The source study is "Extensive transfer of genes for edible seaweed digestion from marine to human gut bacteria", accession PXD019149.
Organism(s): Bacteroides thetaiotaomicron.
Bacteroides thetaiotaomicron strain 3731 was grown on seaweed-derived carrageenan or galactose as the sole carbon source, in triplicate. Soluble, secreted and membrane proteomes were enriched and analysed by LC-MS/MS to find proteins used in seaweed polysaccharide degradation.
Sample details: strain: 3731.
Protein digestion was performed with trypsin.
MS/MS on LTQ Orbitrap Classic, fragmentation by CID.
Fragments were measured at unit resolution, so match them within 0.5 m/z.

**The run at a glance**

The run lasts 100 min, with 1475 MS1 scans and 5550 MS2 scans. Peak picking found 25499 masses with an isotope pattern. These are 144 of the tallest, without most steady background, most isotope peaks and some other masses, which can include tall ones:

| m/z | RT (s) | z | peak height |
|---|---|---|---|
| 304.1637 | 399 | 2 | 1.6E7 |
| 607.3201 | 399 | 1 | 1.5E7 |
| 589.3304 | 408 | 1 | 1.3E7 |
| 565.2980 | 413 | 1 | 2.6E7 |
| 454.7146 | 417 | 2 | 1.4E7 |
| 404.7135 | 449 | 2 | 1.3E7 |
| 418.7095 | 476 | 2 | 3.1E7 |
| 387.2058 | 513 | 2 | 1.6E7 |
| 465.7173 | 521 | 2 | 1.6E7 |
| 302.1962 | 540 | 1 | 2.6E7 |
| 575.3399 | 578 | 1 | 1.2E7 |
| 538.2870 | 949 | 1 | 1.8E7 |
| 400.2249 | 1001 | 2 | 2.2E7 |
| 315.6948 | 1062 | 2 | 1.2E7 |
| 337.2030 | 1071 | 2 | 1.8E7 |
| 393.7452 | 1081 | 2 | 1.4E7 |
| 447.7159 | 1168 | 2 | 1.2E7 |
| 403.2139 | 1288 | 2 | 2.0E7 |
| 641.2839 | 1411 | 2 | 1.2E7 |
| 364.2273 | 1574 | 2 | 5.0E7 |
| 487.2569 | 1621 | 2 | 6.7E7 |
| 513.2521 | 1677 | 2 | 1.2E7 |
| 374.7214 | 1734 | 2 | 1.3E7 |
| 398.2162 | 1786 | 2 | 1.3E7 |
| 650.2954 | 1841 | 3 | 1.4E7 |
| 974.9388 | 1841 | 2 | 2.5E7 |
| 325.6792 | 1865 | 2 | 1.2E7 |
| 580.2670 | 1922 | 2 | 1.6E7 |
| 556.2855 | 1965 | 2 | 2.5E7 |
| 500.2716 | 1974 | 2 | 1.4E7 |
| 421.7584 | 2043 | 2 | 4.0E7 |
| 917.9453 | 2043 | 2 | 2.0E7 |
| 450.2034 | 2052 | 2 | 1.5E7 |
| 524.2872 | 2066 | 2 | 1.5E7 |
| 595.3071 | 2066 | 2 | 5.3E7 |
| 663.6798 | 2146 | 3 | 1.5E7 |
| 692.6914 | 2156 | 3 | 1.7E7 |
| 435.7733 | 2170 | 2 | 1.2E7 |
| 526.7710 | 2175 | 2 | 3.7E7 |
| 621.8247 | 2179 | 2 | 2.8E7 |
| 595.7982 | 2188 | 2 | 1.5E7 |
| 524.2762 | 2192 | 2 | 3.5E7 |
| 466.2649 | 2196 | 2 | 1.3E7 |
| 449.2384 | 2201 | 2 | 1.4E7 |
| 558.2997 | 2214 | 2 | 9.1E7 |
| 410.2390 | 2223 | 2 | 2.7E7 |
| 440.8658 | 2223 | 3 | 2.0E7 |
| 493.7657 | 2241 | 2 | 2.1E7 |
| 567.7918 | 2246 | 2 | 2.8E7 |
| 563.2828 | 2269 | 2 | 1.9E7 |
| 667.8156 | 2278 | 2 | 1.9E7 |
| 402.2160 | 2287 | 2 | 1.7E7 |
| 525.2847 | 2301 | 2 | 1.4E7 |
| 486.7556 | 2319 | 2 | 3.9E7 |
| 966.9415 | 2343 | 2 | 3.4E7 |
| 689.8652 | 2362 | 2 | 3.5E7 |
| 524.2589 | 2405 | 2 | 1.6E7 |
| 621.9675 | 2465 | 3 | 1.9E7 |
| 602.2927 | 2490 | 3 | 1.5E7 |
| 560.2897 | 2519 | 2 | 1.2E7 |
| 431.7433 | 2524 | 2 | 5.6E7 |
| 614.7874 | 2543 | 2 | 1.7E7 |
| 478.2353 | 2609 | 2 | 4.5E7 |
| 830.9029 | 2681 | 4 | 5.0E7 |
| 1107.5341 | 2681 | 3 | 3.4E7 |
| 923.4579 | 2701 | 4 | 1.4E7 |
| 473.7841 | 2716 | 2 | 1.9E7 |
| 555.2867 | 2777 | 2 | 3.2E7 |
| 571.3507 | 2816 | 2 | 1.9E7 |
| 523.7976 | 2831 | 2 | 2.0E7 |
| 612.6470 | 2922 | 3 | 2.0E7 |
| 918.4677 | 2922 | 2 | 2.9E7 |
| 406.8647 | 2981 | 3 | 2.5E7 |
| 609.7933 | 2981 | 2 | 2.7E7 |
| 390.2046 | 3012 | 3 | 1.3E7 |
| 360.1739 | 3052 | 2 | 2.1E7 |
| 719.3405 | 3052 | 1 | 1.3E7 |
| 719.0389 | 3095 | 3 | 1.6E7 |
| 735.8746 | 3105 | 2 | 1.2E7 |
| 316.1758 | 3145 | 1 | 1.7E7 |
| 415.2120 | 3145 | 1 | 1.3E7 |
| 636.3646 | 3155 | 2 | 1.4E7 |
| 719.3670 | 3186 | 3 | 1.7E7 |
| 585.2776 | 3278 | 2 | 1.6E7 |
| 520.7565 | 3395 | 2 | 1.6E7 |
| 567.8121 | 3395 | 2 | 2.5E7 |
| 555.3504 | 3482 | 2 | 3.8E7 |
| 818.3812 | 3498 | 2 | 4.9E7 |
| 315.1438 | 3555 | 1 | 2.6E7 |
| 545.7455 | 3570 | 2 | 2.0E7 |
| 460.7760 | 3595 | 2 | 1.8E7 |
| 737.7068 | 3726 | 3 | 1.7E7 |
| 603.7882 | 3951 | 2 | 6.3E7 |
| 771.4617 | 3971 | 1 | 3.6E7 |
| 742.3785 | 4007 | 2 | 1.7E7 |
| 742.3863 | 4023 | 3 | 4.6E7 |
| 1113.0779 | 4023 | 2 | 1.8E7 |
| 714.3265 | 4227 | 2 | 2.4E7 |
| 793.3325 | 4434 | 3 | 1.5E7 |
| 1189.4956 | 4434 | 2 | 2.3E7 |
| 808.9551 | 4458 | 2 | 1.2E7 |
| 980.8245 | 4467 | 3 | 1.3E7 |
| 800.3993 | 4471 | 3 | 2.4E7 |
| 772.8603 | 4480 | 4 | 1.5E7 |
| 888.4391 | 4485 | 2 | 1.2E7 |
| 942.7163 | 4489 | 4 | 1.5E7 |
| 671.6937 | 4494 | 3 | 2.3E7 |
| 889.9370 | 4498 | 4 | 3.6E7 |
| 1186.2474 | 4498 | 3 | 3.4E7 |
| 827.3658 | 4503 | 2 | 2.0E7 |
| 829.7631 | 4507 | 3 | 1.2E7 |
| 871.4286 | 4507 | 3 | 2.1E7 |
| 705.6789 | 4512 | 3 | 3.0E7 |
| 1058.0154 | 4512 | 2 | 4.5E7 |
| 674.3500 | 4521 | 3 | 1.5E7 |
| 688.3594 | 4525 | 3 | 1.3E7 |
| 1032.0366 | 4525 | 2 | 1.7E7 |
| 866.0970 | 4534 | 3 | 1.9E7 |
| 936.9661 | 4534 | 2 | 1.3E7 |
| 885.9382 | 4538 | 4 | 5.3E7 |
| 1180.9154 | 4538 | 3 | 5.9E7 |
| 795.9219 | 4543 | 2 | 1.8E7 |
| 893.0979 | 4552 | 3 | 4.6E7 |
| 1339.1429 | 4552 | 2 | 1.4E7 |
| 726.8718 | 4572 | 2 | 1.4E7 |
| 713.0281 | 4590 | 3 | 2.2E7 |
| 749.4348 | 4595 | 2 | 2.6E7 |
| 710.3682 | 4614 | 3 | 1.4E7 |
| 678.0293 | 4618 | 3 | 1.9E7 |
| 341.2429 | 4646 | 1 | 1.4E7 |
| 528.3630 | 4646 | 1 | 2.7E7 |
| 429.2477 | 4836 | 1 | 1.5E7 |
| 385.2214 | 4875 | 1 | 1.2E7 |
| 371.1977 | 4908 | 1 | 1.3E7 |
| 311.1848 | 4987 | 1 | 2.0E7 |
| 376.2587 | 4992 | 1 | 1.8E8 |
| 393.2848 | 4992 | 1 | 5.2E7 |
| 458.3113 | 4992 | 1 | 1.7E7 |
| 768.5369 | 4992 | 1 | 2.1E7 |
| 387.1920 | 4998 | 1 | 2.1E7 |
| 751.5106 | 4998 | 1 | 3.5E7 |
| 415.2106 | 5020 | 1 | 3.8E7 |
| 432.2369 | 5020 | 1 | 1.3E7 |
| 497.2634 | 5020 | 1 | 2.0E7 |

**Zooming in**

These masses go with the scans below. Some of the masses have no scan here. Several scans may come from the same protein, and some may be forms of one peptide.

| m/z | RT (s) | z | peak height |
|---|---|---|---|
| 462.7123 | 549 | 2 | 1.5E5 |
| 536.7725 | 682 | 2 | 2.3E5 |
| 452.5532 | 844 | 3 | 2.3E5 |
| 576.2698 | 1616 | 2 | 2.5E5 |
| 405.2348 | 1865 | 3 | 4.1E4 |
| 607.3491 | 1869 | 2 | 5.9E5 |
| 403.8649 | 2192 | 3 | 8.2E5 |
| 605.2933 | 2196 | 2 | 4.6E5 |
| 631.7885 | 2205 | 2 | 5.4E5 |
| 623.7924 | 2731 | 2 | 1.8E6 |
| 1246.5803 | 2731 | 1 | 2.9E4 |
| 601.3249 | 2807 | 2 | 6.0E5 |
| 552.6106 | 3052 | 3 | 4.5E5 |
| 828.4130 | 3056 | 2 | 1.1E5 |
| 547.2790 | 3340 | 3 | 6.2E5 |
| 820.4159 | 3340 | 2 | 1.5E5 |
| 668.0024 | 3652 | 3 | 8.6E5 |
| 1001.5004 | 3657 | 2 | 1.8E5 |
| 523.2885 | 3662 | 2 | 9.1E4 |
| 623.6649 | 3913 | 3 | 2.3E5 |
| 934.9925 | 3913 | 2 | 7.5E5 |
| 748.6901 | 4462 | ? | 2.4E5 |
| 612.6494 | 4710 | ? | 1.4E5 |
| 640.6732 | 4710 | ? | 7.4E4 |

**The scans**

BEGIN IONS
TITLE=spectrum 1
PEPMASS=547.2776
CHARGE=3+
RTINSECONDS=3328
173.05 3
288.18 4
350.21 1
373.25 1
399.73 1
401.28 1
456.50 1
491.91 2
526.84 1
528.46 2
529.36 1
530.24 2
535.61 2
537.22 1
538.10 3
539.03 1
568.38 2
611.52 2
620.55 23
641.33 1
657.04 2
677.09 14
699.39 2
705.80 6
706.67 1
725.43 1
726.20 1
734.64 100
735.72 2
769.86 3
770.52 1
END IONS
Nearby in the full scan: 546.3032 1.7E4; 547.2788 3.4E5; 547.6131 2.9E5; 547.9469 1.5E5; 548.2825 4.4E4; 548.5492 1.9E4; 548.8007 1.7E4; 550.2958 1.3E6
Hits:
* TADIEQALVMGAHGAR [0.99]
Assigned peaks: 491.91 -> y10^2, 620.55 -> y12^2, 677.09 -> y13^2, 734.64 -> y14^2, 769.86 -> y15^2, 173.05 -> b2, 288.18 -> b3, 530.24 -> b5, 611.52 -> y12-H2O^2

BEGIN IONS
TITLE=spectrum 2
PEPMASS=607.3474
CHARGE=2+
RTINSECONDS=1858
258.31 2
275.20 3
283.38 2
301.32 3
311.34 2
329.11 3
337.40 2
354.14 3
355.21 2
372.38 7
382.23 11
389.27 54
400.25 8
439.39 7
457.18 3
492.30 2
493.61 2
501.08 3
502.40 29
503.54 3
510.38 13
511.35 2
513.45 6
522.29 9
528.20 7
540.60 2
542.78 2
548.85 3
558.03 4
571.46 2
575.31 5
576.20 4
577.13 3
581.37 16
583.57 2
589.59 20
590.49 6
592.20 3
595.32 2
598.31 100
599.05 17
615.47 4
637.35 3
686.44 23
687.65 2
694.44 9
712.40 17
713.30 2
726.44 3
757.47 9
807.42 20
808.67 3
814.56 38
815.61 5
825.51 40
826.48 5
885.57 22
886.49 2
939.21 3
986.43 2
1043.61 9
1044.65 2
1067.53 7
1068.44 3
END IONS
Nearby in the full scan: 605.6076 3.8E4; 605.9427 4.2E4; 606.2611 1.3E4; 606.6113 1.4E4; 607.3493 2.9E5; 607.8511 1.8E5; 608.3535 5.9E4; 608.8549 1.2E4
Hits:
* VAGTAGAAIINQK [0.99]
Assigned peaks: 275.20 -> y2, 389.27 -> y3, 502.40 -> y4, 615.47 -> y5, 686.44 -> y6, 757.47 -> y7, 814.56 -> y8, 885.57 -> y9, 1043.61 -> y11, 522.29 -> y11^2, 329.11 -> b4, 400.25 -> b5, 457.18 -> b6, 712.40 -> b9, 825.51 -> b10, 1067.53 -> b12, 382.23 -> b5-H2O, 510.38 -> b7-H2O, 581.37 -> b8-H2O, 694.44 -> b9-H2O, 807.42 -> b10-H2O, 598.31 -> p-H2O^2, 503.54 -> y4 M+1, 511.35 -> b7-H2O M+1, 713.30 -> b9 M+1, 815.61 -> y8 M+1, 826.48 -> b10 M+1, 886.49 -> y9 M+1, 1044.65 -> y11 M+1, 1068.44 -> b12 M+1

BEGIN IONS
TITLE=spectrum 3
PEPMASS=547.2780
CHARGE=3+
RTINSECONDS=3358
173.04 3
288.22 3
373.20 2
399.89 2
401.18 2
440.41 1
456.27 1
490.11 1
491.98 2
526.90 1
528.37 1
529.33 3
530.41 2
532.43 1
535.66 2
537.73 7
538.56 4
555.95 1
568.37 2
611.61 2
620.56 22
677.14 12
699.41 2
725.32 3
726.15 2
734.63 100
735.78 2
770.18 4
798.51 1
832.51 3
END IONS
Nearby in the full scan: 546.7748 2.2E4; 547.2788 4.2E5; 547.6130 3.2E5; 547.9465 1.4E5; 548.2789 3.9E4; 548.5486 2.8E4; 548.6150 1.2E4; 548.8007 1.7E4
The same precursor as scan 1. Recurring here: that scan's b2, b3, y12^2, y13^2, y14^2 and y15^2.
Hits:
* TADIEQALVMGAHGAR [0.99]
Assigned peaks: 568.37 -> y6, 798.51 -> y8, 620.56 -> y12^2, 677.14 -> y13^2, 734.63 -> y14^2, 770.18 -> y15^2, 173.04 -> b2, 288.22 -> b3

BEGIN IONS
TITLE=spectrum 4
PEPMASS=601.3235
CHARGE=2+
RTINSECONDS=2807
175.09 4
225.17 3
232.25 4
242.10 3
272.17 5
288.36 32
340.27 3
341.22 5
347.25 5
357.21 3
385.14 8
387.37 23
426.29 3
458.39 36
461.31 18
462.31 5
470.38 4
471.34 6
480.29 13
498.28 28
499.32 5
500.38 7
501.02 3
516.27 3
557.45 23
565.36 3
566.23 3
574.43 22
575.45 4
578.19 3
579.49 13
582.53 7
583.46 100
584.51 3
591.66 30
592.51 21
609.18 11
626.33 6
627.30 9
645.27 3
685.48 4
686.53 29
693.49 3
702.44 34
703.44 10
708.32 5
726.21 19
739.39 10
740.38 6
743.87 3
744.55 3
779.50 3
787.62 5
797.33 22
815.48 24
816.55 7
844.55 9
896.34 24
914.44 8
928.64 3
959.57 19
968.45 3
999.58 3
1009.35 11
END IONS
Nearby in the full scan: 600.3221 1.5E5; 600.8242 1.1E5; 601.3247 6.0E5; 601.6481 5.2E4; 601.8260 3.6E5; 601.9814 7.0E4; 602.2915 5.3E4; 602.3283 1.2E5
Hits:
* ELDGTEVAVIR [0.99]
Assigned peaks: 175.09 -> y1, 288.36 -> y2, 387.37 -> y3, 458.39 -> y4, 557.45 -> y5, 686.53 -> y6, 787.62 -> y7, 844.55 -> y8, 959.57 -> y9, 480.29 -> y9^2, 516.27 -> b5, 645.27 -> b6, 744.55 -> b7, 815.48 -> b8, 914.44 -> b9, 225.17 -> b2-H2O, 340.27 -> b3-H2O, 498.28 -> b5-H2O, 627.30 -> b6-H2O, 999.58 -> a10, 499.32 -> b5-H2O M+1, 816.55 -> b8 M+1

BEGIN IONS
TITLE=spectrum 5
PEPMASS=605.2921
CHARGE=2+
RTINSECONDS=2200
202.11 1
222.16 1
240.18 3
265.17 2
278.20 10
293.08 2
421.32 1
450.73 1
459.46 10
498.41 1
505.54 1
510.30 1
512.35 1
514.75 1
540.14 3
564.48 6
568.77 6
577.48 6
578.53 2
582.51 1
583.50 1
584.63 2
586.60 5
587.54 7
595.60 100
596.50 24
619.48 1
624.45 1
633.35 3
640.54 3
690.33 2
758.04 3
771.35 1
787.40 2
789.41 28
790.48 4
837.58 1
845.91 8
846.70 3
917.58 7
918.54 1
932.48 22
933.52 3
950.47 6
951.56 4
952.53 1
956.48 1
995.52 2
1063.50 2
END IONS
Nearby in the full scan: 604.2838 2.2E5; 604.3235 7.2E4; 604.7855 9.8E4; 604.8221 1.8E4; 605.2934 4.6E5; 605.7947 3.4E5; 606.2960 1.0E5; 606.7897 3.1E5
Hits:
* YEKPDIADMK [0.99]
Assigned peaks: 278.20 -> y2, 577.48 -> y5, 789.41 -> y7, 917.58 -> y8, 459.46 -> y8^2, 293.08 -> b2, 633.35 -> b5, 932.48 -> b8, 1063.50 -> b9, 578.53 -> y5 M+1, 790.48 -> y7 M+1, 918.54 -> y8 M+1, 933.52 -> b8 M+1

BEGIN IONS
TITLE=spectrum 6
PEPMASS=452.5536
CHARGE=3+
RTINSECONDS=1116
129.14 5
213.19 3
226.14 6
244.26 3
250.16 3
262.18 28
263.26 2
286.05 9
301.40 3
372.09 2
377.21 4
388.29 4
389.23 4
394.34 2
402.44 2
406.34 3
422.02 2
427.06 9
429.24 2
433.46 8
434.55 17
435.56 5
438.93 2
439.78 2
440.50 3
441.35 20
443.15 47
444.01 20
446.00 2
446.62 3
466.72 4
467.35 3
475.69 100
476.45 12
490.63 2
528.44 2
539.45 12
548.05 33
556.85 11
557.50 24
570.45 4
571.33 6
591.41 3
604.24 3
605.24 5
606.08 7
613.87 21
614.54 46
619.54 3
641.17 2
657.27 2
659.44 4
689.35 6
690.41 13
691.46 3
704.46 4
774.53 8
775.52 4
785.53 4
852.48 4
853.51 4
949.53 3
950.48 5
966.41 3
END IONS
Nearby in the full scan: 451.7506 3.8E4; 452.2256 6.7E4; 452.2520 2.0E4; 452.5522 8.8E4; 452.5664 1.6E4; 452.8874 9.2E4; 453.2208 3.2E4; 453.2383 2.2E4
Hits: no confident match

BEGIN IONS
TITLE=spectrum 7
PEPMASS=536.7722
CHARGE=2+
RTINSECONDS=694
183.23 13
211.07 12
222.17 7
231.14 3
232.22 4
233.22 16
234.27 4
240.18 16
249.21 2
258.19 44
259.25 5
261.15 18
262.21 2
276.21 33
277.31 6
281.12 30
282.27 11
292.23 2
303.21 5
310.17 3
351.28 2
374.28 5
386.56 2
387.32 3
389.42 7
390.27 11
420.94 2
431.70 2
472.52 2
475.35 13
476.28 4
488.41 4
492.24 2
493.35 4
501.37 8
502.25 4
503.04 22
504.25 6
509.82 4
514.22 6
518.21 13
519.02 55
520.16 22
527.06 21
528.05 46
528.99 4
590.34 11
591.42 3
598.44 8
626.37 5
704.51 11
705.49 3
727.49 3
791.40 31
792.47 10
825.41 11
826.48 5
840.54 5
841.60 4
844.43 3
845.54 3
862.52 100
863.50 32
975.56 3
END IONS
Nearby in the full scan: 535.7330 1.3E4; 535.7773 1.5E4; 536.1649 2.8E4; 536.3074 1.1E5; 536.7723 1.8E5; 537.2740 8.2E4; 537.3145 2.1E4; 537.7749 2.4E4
Hits: no confident match

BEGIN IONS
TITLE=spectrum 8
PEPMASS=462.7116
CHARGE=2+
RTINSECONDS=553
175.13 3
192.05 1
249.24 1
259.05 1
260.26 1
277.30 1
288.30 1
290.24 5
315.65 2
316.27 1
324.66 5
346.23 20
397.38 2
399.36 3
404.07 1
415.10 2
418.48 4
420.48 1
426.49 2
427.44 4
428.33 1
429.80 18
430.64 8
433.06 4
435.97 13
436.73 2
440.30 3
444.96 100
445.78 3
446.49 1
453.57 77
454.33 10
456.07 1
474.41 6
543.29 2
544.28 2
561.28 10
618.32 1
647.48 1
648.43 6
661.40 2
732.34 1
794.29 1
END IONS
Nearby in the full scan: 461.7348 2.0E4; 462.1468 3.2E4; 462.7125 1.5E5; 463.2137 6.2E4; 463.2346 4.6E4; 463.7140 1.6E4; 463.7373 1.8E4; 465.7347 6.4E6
Hits:
* EFSSQGNR [0.99]
Assigned peaks: 175.13 -> y1, 346.23 -> y3, 474.41 -> y4, 561.28 -> y5, 648.43 -> y6, 324.66 -> y6^2, 543.29 -> y5-H2O, 453.57 -> p-H2O^2

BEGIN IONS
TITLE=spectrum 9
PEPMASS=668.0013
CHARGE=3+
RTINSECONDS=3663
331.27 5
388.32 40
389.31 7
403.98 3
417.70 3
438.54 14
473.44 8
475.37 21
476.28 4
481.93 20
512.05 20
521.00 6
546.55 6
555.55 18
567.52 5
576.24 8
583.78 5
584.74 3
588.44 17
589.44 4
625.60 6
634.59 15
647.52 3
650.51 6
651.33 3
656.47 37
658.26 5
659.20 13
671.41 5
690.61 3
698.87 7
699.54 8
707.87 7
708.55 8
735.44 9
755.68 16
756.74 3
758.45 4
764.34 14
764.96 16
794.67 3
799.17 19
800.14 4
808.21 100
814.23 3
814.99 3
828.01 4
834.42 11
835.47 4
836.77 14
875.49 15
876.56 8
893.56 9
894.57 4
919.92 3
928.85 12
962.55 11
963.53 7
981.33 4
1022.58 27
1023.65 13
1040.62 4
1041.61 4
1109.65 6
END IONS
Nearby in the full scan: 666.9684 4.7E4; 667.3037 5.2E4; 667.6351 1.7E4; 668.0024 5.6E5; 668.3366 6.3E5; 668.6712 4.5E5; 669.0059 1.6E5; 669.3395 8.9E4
Hits:
* KLDGQEYQFGTFISGPSK [0.99]
Assigned peaks: 331.27 -> y3, 388.32 -> y4, 475.37 -> y5, 588.44 -> y6, 735.44 -> y7, 893.56 -> y9, 1040.62 -> y10, 521.00 -> y10^2, 671.41 -> b6, 834.42 -> b7, 962.55 -> b8, 481.93 -> b8^2, 1109.65 -> b9, 555.55 -> b9^2, 634.59 -> b11^2, 764.34 -> b13^2, 808.21 -> b14^2, 836.77 -> b15^2, 438.54 -> y9-H2O^2, 1022.58 -> y10-H2O, 512.05 -> y10-H2O^2, 755.68 -> b13-H2O^2, 799.17 -> b14-H2O^2, 928.85 -> b17^2 or y17-H2O^2, 389.31 -> y4 M+1, 476.28 -> y5 M+1, 589.44 -> y6 M+1, 835.47 -> b7 M+1, 894.57 -> y9 M+1, 963.53 -> b8 M+1, 1023.65 -> y10-H2O M+1

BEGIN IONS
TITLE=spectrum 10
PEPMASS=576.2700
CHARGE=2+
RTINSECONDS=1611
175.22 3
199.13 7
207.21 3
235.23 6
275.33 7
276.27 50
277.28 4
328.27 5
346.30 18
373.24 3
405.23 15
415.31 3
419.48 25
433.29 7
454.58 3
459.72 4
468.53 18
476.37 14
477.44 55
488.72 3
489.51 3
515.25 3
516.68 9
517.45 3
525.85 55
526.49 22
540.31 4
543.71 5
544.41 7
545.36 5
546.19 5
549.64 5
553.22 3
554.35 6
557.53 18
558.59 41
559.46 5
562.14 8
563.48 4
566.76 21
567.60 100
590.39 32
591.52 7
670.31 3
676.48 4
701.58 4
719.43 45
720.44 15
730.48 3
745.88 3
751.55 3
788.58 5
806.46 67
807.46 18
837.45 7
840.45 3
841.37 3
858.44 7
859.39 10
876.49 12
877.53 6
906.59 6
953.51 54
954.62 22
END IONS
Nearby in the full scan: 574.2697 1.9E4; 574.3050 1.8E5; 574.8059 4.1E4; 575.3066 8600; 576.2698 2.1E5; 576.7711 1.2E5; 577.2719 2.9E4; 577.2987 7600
Hits:
* TPFSENAETR [0.99]
Assigned peaks: 175.22 -> y1, 276.27 -> y2, 405.23 -> y3, 476.37 -> y4, 590.39 -> y5, 719.43 -> y6, 806.46 -> y7, 953.51 -> y8, 477.44 -> y8^2, 525.85 -> y9^2, 199.13 -> b2, 346.30 -> b3, 433.29 -> b4, 676.48 -> b6, 876.49 -> b8, 468.53 -> y8-H2O^2, 328.27 -> b3-H2O, 415.31 -> b4-H2O, 544.41 -> b5-H2O, 730.48 -> b7-NH3, 858.44 -> b8-H2O, 859.39 -> b8-NH3, 567.60 -> p-H2O^2, 591.52 -> y5 M+1, 720.44 -> y6 M+1, 807.46 -> y7 M+1, 877.53 -> b8 M+1, 954.62 -> y8 M+1

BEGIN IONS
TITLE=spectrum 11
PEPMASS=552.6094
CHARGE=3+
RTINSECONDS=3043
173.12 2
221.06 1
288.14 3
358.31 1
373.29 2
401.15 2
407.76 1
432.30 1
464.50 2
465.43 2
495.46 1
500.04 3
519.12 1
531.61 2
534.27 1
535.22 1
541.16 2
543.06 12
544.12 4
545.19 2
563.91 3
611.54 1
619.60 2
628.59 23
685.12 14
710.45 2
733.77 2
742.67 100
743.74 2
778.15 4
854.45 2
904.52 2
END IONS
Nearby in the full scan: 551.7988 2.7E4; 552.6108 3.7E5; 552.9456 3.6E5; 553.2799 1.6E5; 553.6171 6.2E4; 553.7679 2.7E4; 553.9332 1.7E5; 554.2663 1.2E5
Against scan 3, this peptide measures about 15.99 Da heavier. The peaks in common include scan 3's b3. Shifted by that mass, divided by the ion's charge: that scan's y12^2 to 628.59, y13^2 to 685.12, y14^2 to 742.67, y15^2 to 778.15.
Hits:
* TADIEQALVM[+15.9949]GAHGAR [0.99]
Assigned peaks: 464.50 -> y9^2, 500.04 -> y10^2, 563.91 -> y11^2, 628.59 -> y12^2, 685.12 -> y13^2, 742.67 -> y14^2, 778.15 -> y15^2, 288.14 -> b3, 401.15 -> b4

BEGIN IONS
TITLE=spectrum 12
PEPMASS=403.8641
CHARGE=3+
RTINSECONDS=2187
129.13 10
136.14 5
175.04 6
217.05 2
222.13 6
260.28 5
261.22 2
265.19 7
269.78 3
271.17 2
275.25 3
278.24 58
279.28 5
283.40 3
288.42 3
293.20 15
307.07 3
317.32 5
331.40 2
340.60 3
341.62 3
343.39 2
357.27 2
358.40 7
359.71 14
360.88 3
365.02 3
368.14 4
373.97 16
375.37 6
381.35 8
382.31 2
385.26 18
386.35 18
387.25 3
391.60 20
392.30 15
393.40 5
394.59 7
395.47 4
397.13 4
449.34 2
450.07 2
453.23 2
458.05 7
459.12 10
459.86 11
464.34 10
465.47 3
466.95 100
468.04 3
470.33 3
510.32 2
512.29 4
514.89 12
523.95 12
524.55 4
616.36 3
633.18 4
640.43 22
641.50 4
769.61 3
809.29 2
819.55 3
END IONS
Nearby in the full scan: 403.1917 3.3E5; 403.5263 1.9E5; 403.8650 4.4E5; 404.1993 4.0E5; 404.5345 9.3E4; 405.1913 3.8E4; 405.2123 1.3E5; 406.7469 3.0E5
Same neutral mass as scan 5, at another charge and at about the same time. Recurring here: scan 5's b2, y2 and y8^2.
Hits:
* YEKPDIADMK [0.98]
Assigned peaks: 278.24 -> y2, 464.34 -> y4, 459.12 -> y8^2, 293.20 -> b2, 373.97 -> b6^2, 466.95 -> b8^2, 129.13 -> y1-H2O, 514.89 -> y9-H2O^2, 265.19 -> a2, 465.47 -> y4 M+1

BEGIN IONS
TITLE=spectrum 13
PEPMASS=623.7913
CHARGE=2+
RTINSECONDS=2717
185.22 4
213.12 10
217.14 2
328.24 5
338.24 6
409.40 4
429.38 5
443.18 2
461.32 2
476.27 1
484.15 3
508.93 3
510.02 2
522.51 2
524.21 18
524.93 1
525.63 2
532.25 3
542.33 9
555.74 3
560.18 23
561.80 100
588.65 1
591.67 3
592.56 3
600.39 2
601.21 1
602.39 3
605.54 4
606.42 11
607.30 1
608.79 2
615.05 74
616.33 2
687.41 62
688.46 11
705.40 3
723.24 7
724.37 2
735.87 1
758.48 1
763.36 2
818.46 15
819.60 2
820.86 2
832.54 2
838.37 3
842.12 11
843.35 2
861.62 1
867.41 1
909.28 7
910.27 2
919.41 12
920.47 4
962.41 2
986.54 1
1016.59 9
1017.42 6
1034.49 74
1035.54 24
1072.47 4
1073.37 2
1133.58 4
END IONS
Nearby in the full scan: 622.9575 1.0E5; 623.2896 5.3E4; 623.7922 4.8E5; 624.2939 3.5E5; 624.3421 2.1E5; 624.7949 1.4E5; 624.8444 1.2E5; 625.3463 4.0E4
Hits:
* IVDTMYDAYR [0.99]
Assigned peaks: 338.24 -> y2, 409.40 -> y3, 524.21 -> y4, 687.41 -> y5, 818.46 -> y6, 919.41 -> y7, 1034.49 -> y8, 1133.58 -> y9, 213.12 -> b2, 328.24 -> b3, 429.38 -> b4, 560.18 -> b5, 723.24 -> b6, 838.37 -> b7, 909.28 -> b8, 1072.47 -> b9, 1016.59 -> y8-H2O, 508.93 -> y8-H2O^2, 542.33 -> b5-H2O, 705.40 -> b6-H2O, 185.22 -> a2, 532.25 -> a5, 615.05 -> p-H2O^2, 688.46 -> y5 M+1, 724.37 -> b6 M+1, 819.60 -> y6 M+1, 910.27 -> b8 M+1, 920.47 -> y7 M+1, 1035.54 -> y8 M+1, 1073.37 -> b9 M+1

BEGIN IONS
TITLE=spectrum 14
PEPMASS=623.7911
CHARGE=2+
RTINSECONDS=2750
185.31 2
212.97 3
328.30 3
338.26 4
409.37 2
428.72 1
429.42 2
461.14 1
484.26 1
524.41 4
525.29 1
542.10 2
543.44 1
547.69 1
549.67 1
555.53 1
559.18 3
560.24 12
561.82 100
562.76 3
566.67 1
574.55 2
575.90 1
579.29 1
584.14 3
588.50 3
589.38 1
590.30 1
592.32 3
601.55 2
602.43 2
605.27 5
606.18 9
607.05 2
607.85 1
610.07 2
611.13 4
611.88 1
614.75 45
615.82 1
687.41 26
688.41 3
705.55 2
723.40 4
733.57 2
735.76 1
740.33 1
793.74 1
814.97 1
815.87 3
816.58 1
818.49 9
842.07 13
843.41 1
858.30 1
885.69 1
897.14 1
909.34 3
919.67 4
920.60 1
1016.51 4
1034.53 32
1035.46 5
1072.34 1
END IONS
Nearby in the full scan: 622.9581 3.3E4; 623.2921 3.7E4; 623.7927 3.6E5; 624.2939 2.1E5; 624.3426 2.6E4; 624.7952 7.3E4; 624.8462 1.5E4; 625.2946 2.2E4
Same precursor as scan 13. Shared peaks include that scan's b8, y2, y3, y4, y5, y6, y7 and y8.
Hits:
* IVDTMYDAYR [0.99]
Assigned peaks: 338.26 -> y2, 409.37 -> y3, 524.41 -> y4, 687.41 -> y5, 818.49 -> y6, 919.67 -> y7, 1034.53 -> y8, 328.30 -> b3, 429.42 -> b4, 560.24 -> b5, 723.40 -> b6, 909.34 -> b8, 1016.51 -> y8-H2O, 705.55 -> b6-H2O, 614.75 -> p-H2O^2, 525.29 -> y4 M+1, 688.41 -> y5 M+1, 920.60 -> y7 M+1, 1035.46 -> y8 M+1

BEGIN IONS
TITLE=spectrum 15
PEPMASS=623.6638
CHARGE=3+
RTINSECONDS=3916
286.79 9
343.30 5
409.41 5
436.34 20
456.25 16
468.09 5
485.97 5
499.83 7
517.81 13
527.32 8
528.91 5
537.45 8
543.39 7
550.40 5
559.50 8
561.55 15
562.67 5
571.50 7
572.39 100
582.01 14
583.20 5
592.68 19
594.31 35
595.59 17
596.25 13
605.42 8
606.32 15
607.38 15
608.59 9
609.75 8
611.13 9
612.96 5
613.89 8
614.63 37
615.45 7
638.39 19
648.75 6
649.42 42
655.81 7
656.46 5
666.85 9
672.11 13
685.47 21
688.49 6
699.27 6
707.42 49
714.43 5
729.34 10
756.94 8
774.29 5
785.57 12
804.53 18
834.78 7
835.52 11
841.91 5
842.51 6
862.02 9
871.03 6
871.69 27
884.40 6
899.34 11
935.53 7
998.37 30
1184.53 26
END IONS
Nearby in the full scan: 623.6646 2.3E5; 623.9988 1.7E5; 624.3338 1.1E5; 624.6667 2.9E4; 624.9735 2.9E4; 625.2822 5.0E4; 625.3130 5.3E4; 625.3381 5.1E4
Hits:
* GEIGVAEN[+0.9840]GAVWIPQTVK [0.90]
Assigned peaks: 572.39 -> y5, 286.79 -> y5^2, 685.47 -> y6, 343.30 -> y6^2, 436.34 -> y7^2, 485.97 -> y8^2, 607.38 -> y11^2, 672.11 -> y12^2, 707.42 -> y13^2, 756.94 -> y14^2, 785.57 -> y15^2, 841.91 -> y16^2, 456.25 -> b5, 527.32 -> b6, 656.46 -> b7, 899.34 -> b10, 998.37 -> b11, 499.83 -> b11^2, 1184.53 -> b12, 592.68 -> b12^2, 649.42 -> b13^2, 862.02 -> b17^2, 638.39 -> b7-H2O

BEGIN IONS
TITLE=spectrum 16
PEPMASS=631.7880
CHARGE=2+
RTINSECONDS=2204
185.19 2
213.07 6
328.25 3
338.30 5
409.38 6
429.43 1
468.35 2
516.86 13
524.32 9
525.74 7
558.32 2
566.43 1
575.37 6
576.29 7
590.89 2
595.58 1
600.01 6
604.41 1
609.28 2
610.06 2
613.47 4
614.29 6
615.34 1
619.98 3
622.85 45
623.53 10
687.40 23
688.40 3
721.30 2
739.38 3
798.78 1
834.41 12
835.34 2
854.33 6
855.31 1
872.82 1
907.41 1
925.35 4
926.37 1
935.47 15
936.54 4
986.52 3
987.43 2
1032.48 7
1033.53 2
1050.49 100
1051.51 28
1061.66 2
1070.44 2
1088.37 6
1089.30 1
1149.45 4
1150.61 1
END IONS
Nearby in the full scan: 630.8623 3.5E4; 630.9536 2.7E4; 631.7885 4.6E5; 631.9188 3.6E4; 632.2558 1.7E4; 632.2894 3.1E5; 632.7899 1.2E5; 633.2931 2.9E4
Against scan 13, the neutral mass is about 15.99 Da heavier. Recurring here: that scan's b2, b3, y2, y3, y4 and y5. Moved by the same mass: scan 13's b5 to 576.29, b6 to 739.38, b7 to 854.33, b8 to 925.35, b9 to 1088.37.
Hits:
* IVDTM[+15.9949]YDAYR [0.99]
Assigned peaks: 338.30 -> y2, 409.38 -> y3, 524.32 -> y4, 687.40 -> y5, 834.41 -> y6, 935.47 -> y7, 468.35 -> y7^2, 1050.49 -> y8, 525.74 -> y8^2, 1149.45 -> y9, 575.37 -> y9^2, 213.07 -> b2, 328.25 -> b3, 576.29 -> b5, 739.38 -> b6, 854.33 -> b7, 925.35 -> b8, 1088.37 -> b9, 1032.48 -> y8-H2O, 516.86 -> y8-H2O^2, 721.30 -> b6-H2O, 185.19 -> a2, 622.85 -> p-H2O^2, 688.40 -> y5 M+1, 835.34 -> y6 M+1, 855.31 -> b7 M+1, 926.37 -> b8 M+1, 936.54 -> y7 M+1, 1051.51 -> y8 M+1, 1089.30 -> b9 M+1, 1150.61 -> y9 M+1

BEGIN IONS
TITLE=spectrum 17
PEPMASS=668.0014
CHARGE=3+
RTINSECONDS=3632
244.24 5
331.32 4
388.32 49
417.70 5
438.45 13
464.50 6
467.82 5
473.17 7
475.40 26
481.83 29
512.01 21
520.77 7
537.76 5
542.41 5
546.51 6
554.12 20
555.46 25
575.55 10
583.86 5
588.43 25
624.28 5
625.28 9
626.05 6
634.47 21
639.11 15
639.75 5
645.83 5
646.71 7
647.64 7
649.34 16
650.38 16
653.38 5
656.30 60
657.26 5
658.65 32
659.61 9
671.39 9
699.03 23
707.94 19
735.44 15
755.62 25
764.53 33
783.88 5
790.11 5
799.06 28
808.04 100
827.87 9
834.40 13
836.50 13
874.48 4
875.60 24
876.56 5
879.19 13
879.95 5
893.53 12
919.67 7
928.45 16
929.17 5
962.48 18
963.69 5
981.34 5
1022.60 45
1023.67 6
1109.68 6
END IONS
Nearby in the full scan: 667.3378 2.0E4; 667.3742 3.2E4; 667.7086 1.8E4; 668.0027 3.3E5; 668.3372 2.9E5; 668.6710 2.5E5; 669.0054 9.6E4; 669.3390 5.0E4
The same precursor as scan 9. The peaks in common include scan 9's b14^2, y3, y4, y5, y6, y7, y9 and y10^2.
Hits:
* KLDGQEYQFGTFISGPSK [0.99]
Assigned peaks: 331.32 -> y3, 388.32 -> y4, 475.40 -> y5, 588.43 -> y6, 735.44 -> y7, 836.50 -> y8, 893.53 -> y9, 520.77 -> y10^2, 542.41 -> b5, 671.39 -> b6, 834.40 -> b7, 962.48 -> b8, 481.83 -> b8^2, 1109.68 -> b9, 555.46 -> b9^2, 583.86 -> b10^2, 634.47 -> b11^2, 707.94 -> b12^2, 764.53 -> b13^2, 808.04 -> b14^2, 438.45 -> y9-H2O^2, 512.01 -> y10-H2O^2, 653.38 -> b6-H2O, 699.03 -> b12-H2O^2, 755.62 -> b13-H2O^2, 799.06 -> b14-H2O^2, 928.45 -> b17^2 or y17-H2O^2

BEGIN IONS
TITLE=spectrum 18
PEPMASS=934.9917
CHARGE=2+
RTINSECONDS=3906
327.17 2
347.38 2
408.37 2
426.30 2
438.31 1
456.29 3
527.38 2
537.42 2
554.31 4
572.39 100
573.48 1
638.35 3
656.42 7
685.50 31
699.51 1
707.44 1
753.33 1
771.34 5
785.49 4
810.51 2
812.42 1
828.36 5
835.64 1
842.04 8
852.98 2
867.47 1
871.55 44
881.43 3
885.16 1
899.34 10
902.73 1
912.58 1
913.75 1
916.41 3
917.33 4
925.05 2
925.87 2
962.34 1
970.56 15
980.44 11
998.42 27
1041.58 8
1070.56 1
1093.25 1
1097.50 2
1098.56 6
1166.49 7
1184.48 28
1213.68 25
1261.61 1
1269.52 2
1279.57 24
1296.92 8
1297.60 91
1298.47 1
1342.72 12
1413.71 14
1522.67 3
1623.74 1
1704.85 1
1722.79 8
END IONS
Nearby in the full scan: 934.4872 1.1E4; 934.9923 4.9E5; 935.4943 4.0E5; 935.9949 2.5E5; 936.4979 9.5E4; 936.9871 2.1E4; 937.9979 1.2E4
Same neutral mass as scan 15, at another charge and at about the same time. Recurring here: scan 15's b7, b10, b11, b12, y5, y6, y15^2 and y16^2.
Hits:
* GEIGVAEN[+0.9840]GAVWIPQTVK [0.99]
Assigned peaks: 347.38 -> y3, 572.39 -> y5, 685.50 -> y6, 871.55 -> y7, 970.56 -> y8, 1041.58 -> y9, 1098.56 -> y10, 1213.68 -> y11, 1342.72 -> y12, 1413.71 -> y13, 785.49 -> y15^2, 842.04 -> y16^2, 456.29 -> b5, 527.38 -> b6, 656.42 -> b7, 771.34 -> b8, 828.36 -> b9, 899.34 -> b10, 998.42 -> b11, 1184.48 -> b12, 1297.60 -> b13, 1522.67 -> b15, 1623.74 -> b16, 1722.79 -> b17, 554.31 -> y5-H2O, 638.35 -> b7-H2O, 753.33 -> b8-H2O, 881.43 -> b10-H2O, 980.44 -> b11-H2O, 1166.49 -> b12-H2O, 1279.57 -> b13-H2O, 1704.85 -> b17-H2O, 925.87 -> p-H2O^2, 573.48 -> y5 M+1, 1298.47 -> b13 M+1

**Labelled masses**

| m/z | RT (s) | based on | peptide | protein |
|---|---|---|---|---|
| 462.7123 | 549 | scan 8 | EFSSQGNR | FecR domain-containing protein (A0A943DN47) |
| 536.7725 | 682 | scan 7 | unassigned | - |
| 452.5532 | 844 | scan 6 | unassigned | - |
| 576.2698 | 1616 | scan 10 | TPFSENAETR | FecR domain-containing protein (A0A943DN47) |
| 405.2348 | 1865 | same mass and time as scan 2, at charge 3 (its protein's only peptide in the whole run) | VAGTAGAAIINQK | Substrate import-associated zinc metallohydrolase lipoprotein (A0A679HQL8) (rests on one peptide) |
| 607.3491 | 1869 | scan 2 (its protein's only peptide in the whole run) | VAGTAGAAIINQK | Substrate import-associated zinc metallohydrolase lipoprotein (A0A679HQL8) (rests on one peptide) |
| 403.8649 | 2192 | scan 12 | YEKPDIADMK | LUD domain-containing protein (A0A0P0FSN0) |
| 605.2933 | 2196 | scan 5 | YEKPDIADMK | LUD domain-containing protein (A0A0P0FSN0) |
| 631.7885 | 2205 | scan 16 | IVDTM[+15.9949]YDAYR | LUD domain-containing protein (A0A0P0FSN0) |
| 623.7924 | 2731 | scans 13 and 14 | IVDTMYDAYR | LUD domain-containing protein (A0A0P0FSN0) |
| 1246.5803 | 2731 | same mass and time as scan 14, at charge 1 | IVDTMYDAYR | LUD domain-containing protein (A0A0P0FSN0) |
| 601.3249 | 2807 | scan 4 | ELDGTEVAVIR | LUD domain-containing protein (A0A0P0FSN0) |
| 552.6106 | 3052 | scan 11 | TADIEQALVM[+15.9949]GAHGAR | LUD domain-containing protein (A0A0P0FSN0) |
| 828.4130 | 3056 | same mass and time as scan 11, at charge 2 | TADIEQALVM[+15.9949]GAHGAR | LUD domain-containing protein (A0A0P0FSN0) |
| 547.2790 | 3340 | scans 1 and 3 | TADIEQALVMGAHGAR | LUD domain-containing protein (A0A0P0FSN0) |
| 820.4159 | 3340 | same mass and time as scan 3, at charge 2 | TADIEQALVMGAHGAR | LUD domain-containing protein (A0A0P0FSN0) |
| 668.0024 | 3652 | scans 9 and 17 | KLDGQEYQFGTFISGPSK | LUD domain-containing protein (A0A0P0FSN0) |
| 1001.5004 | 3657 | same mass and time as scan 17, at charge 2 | KLDGQEYQFGTFISGPSK | LUD domain-containing protein (A0A0P0FSN0) |
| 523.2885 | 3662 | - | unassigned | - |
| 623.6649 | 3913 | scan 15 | GEIGVAEN[+0.9840]GAVWIPQTVK | LUD domain-containing protein (A0A0P0FSN0) |
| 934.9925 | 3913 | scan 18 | GEIGVAEN[+0.9840]GAVWIPQTVK | LUD domain-containing protein (A0A0P0FSN0) |
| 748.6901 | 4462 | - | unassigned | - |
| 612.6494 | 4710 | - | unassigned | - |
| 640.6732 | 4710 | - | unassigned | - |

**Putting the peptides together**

- Scans 1, 3, 4, 5, 9, 11, 12, 13, 14, 15, 16, 17 and 18: 6 peptides of LUD domain-containing protein (DW780_08405, A0A0P0FSN0). These scans cover residues 19-28, 95-123 and 143-186 of its 193 residues.
- Scans 8 and 10: 2 peptides of FecR domain-containing protein (KHY35_00010, A0A943DN47). These scans cover residues 73-82 and 209-216 of its 385 residues.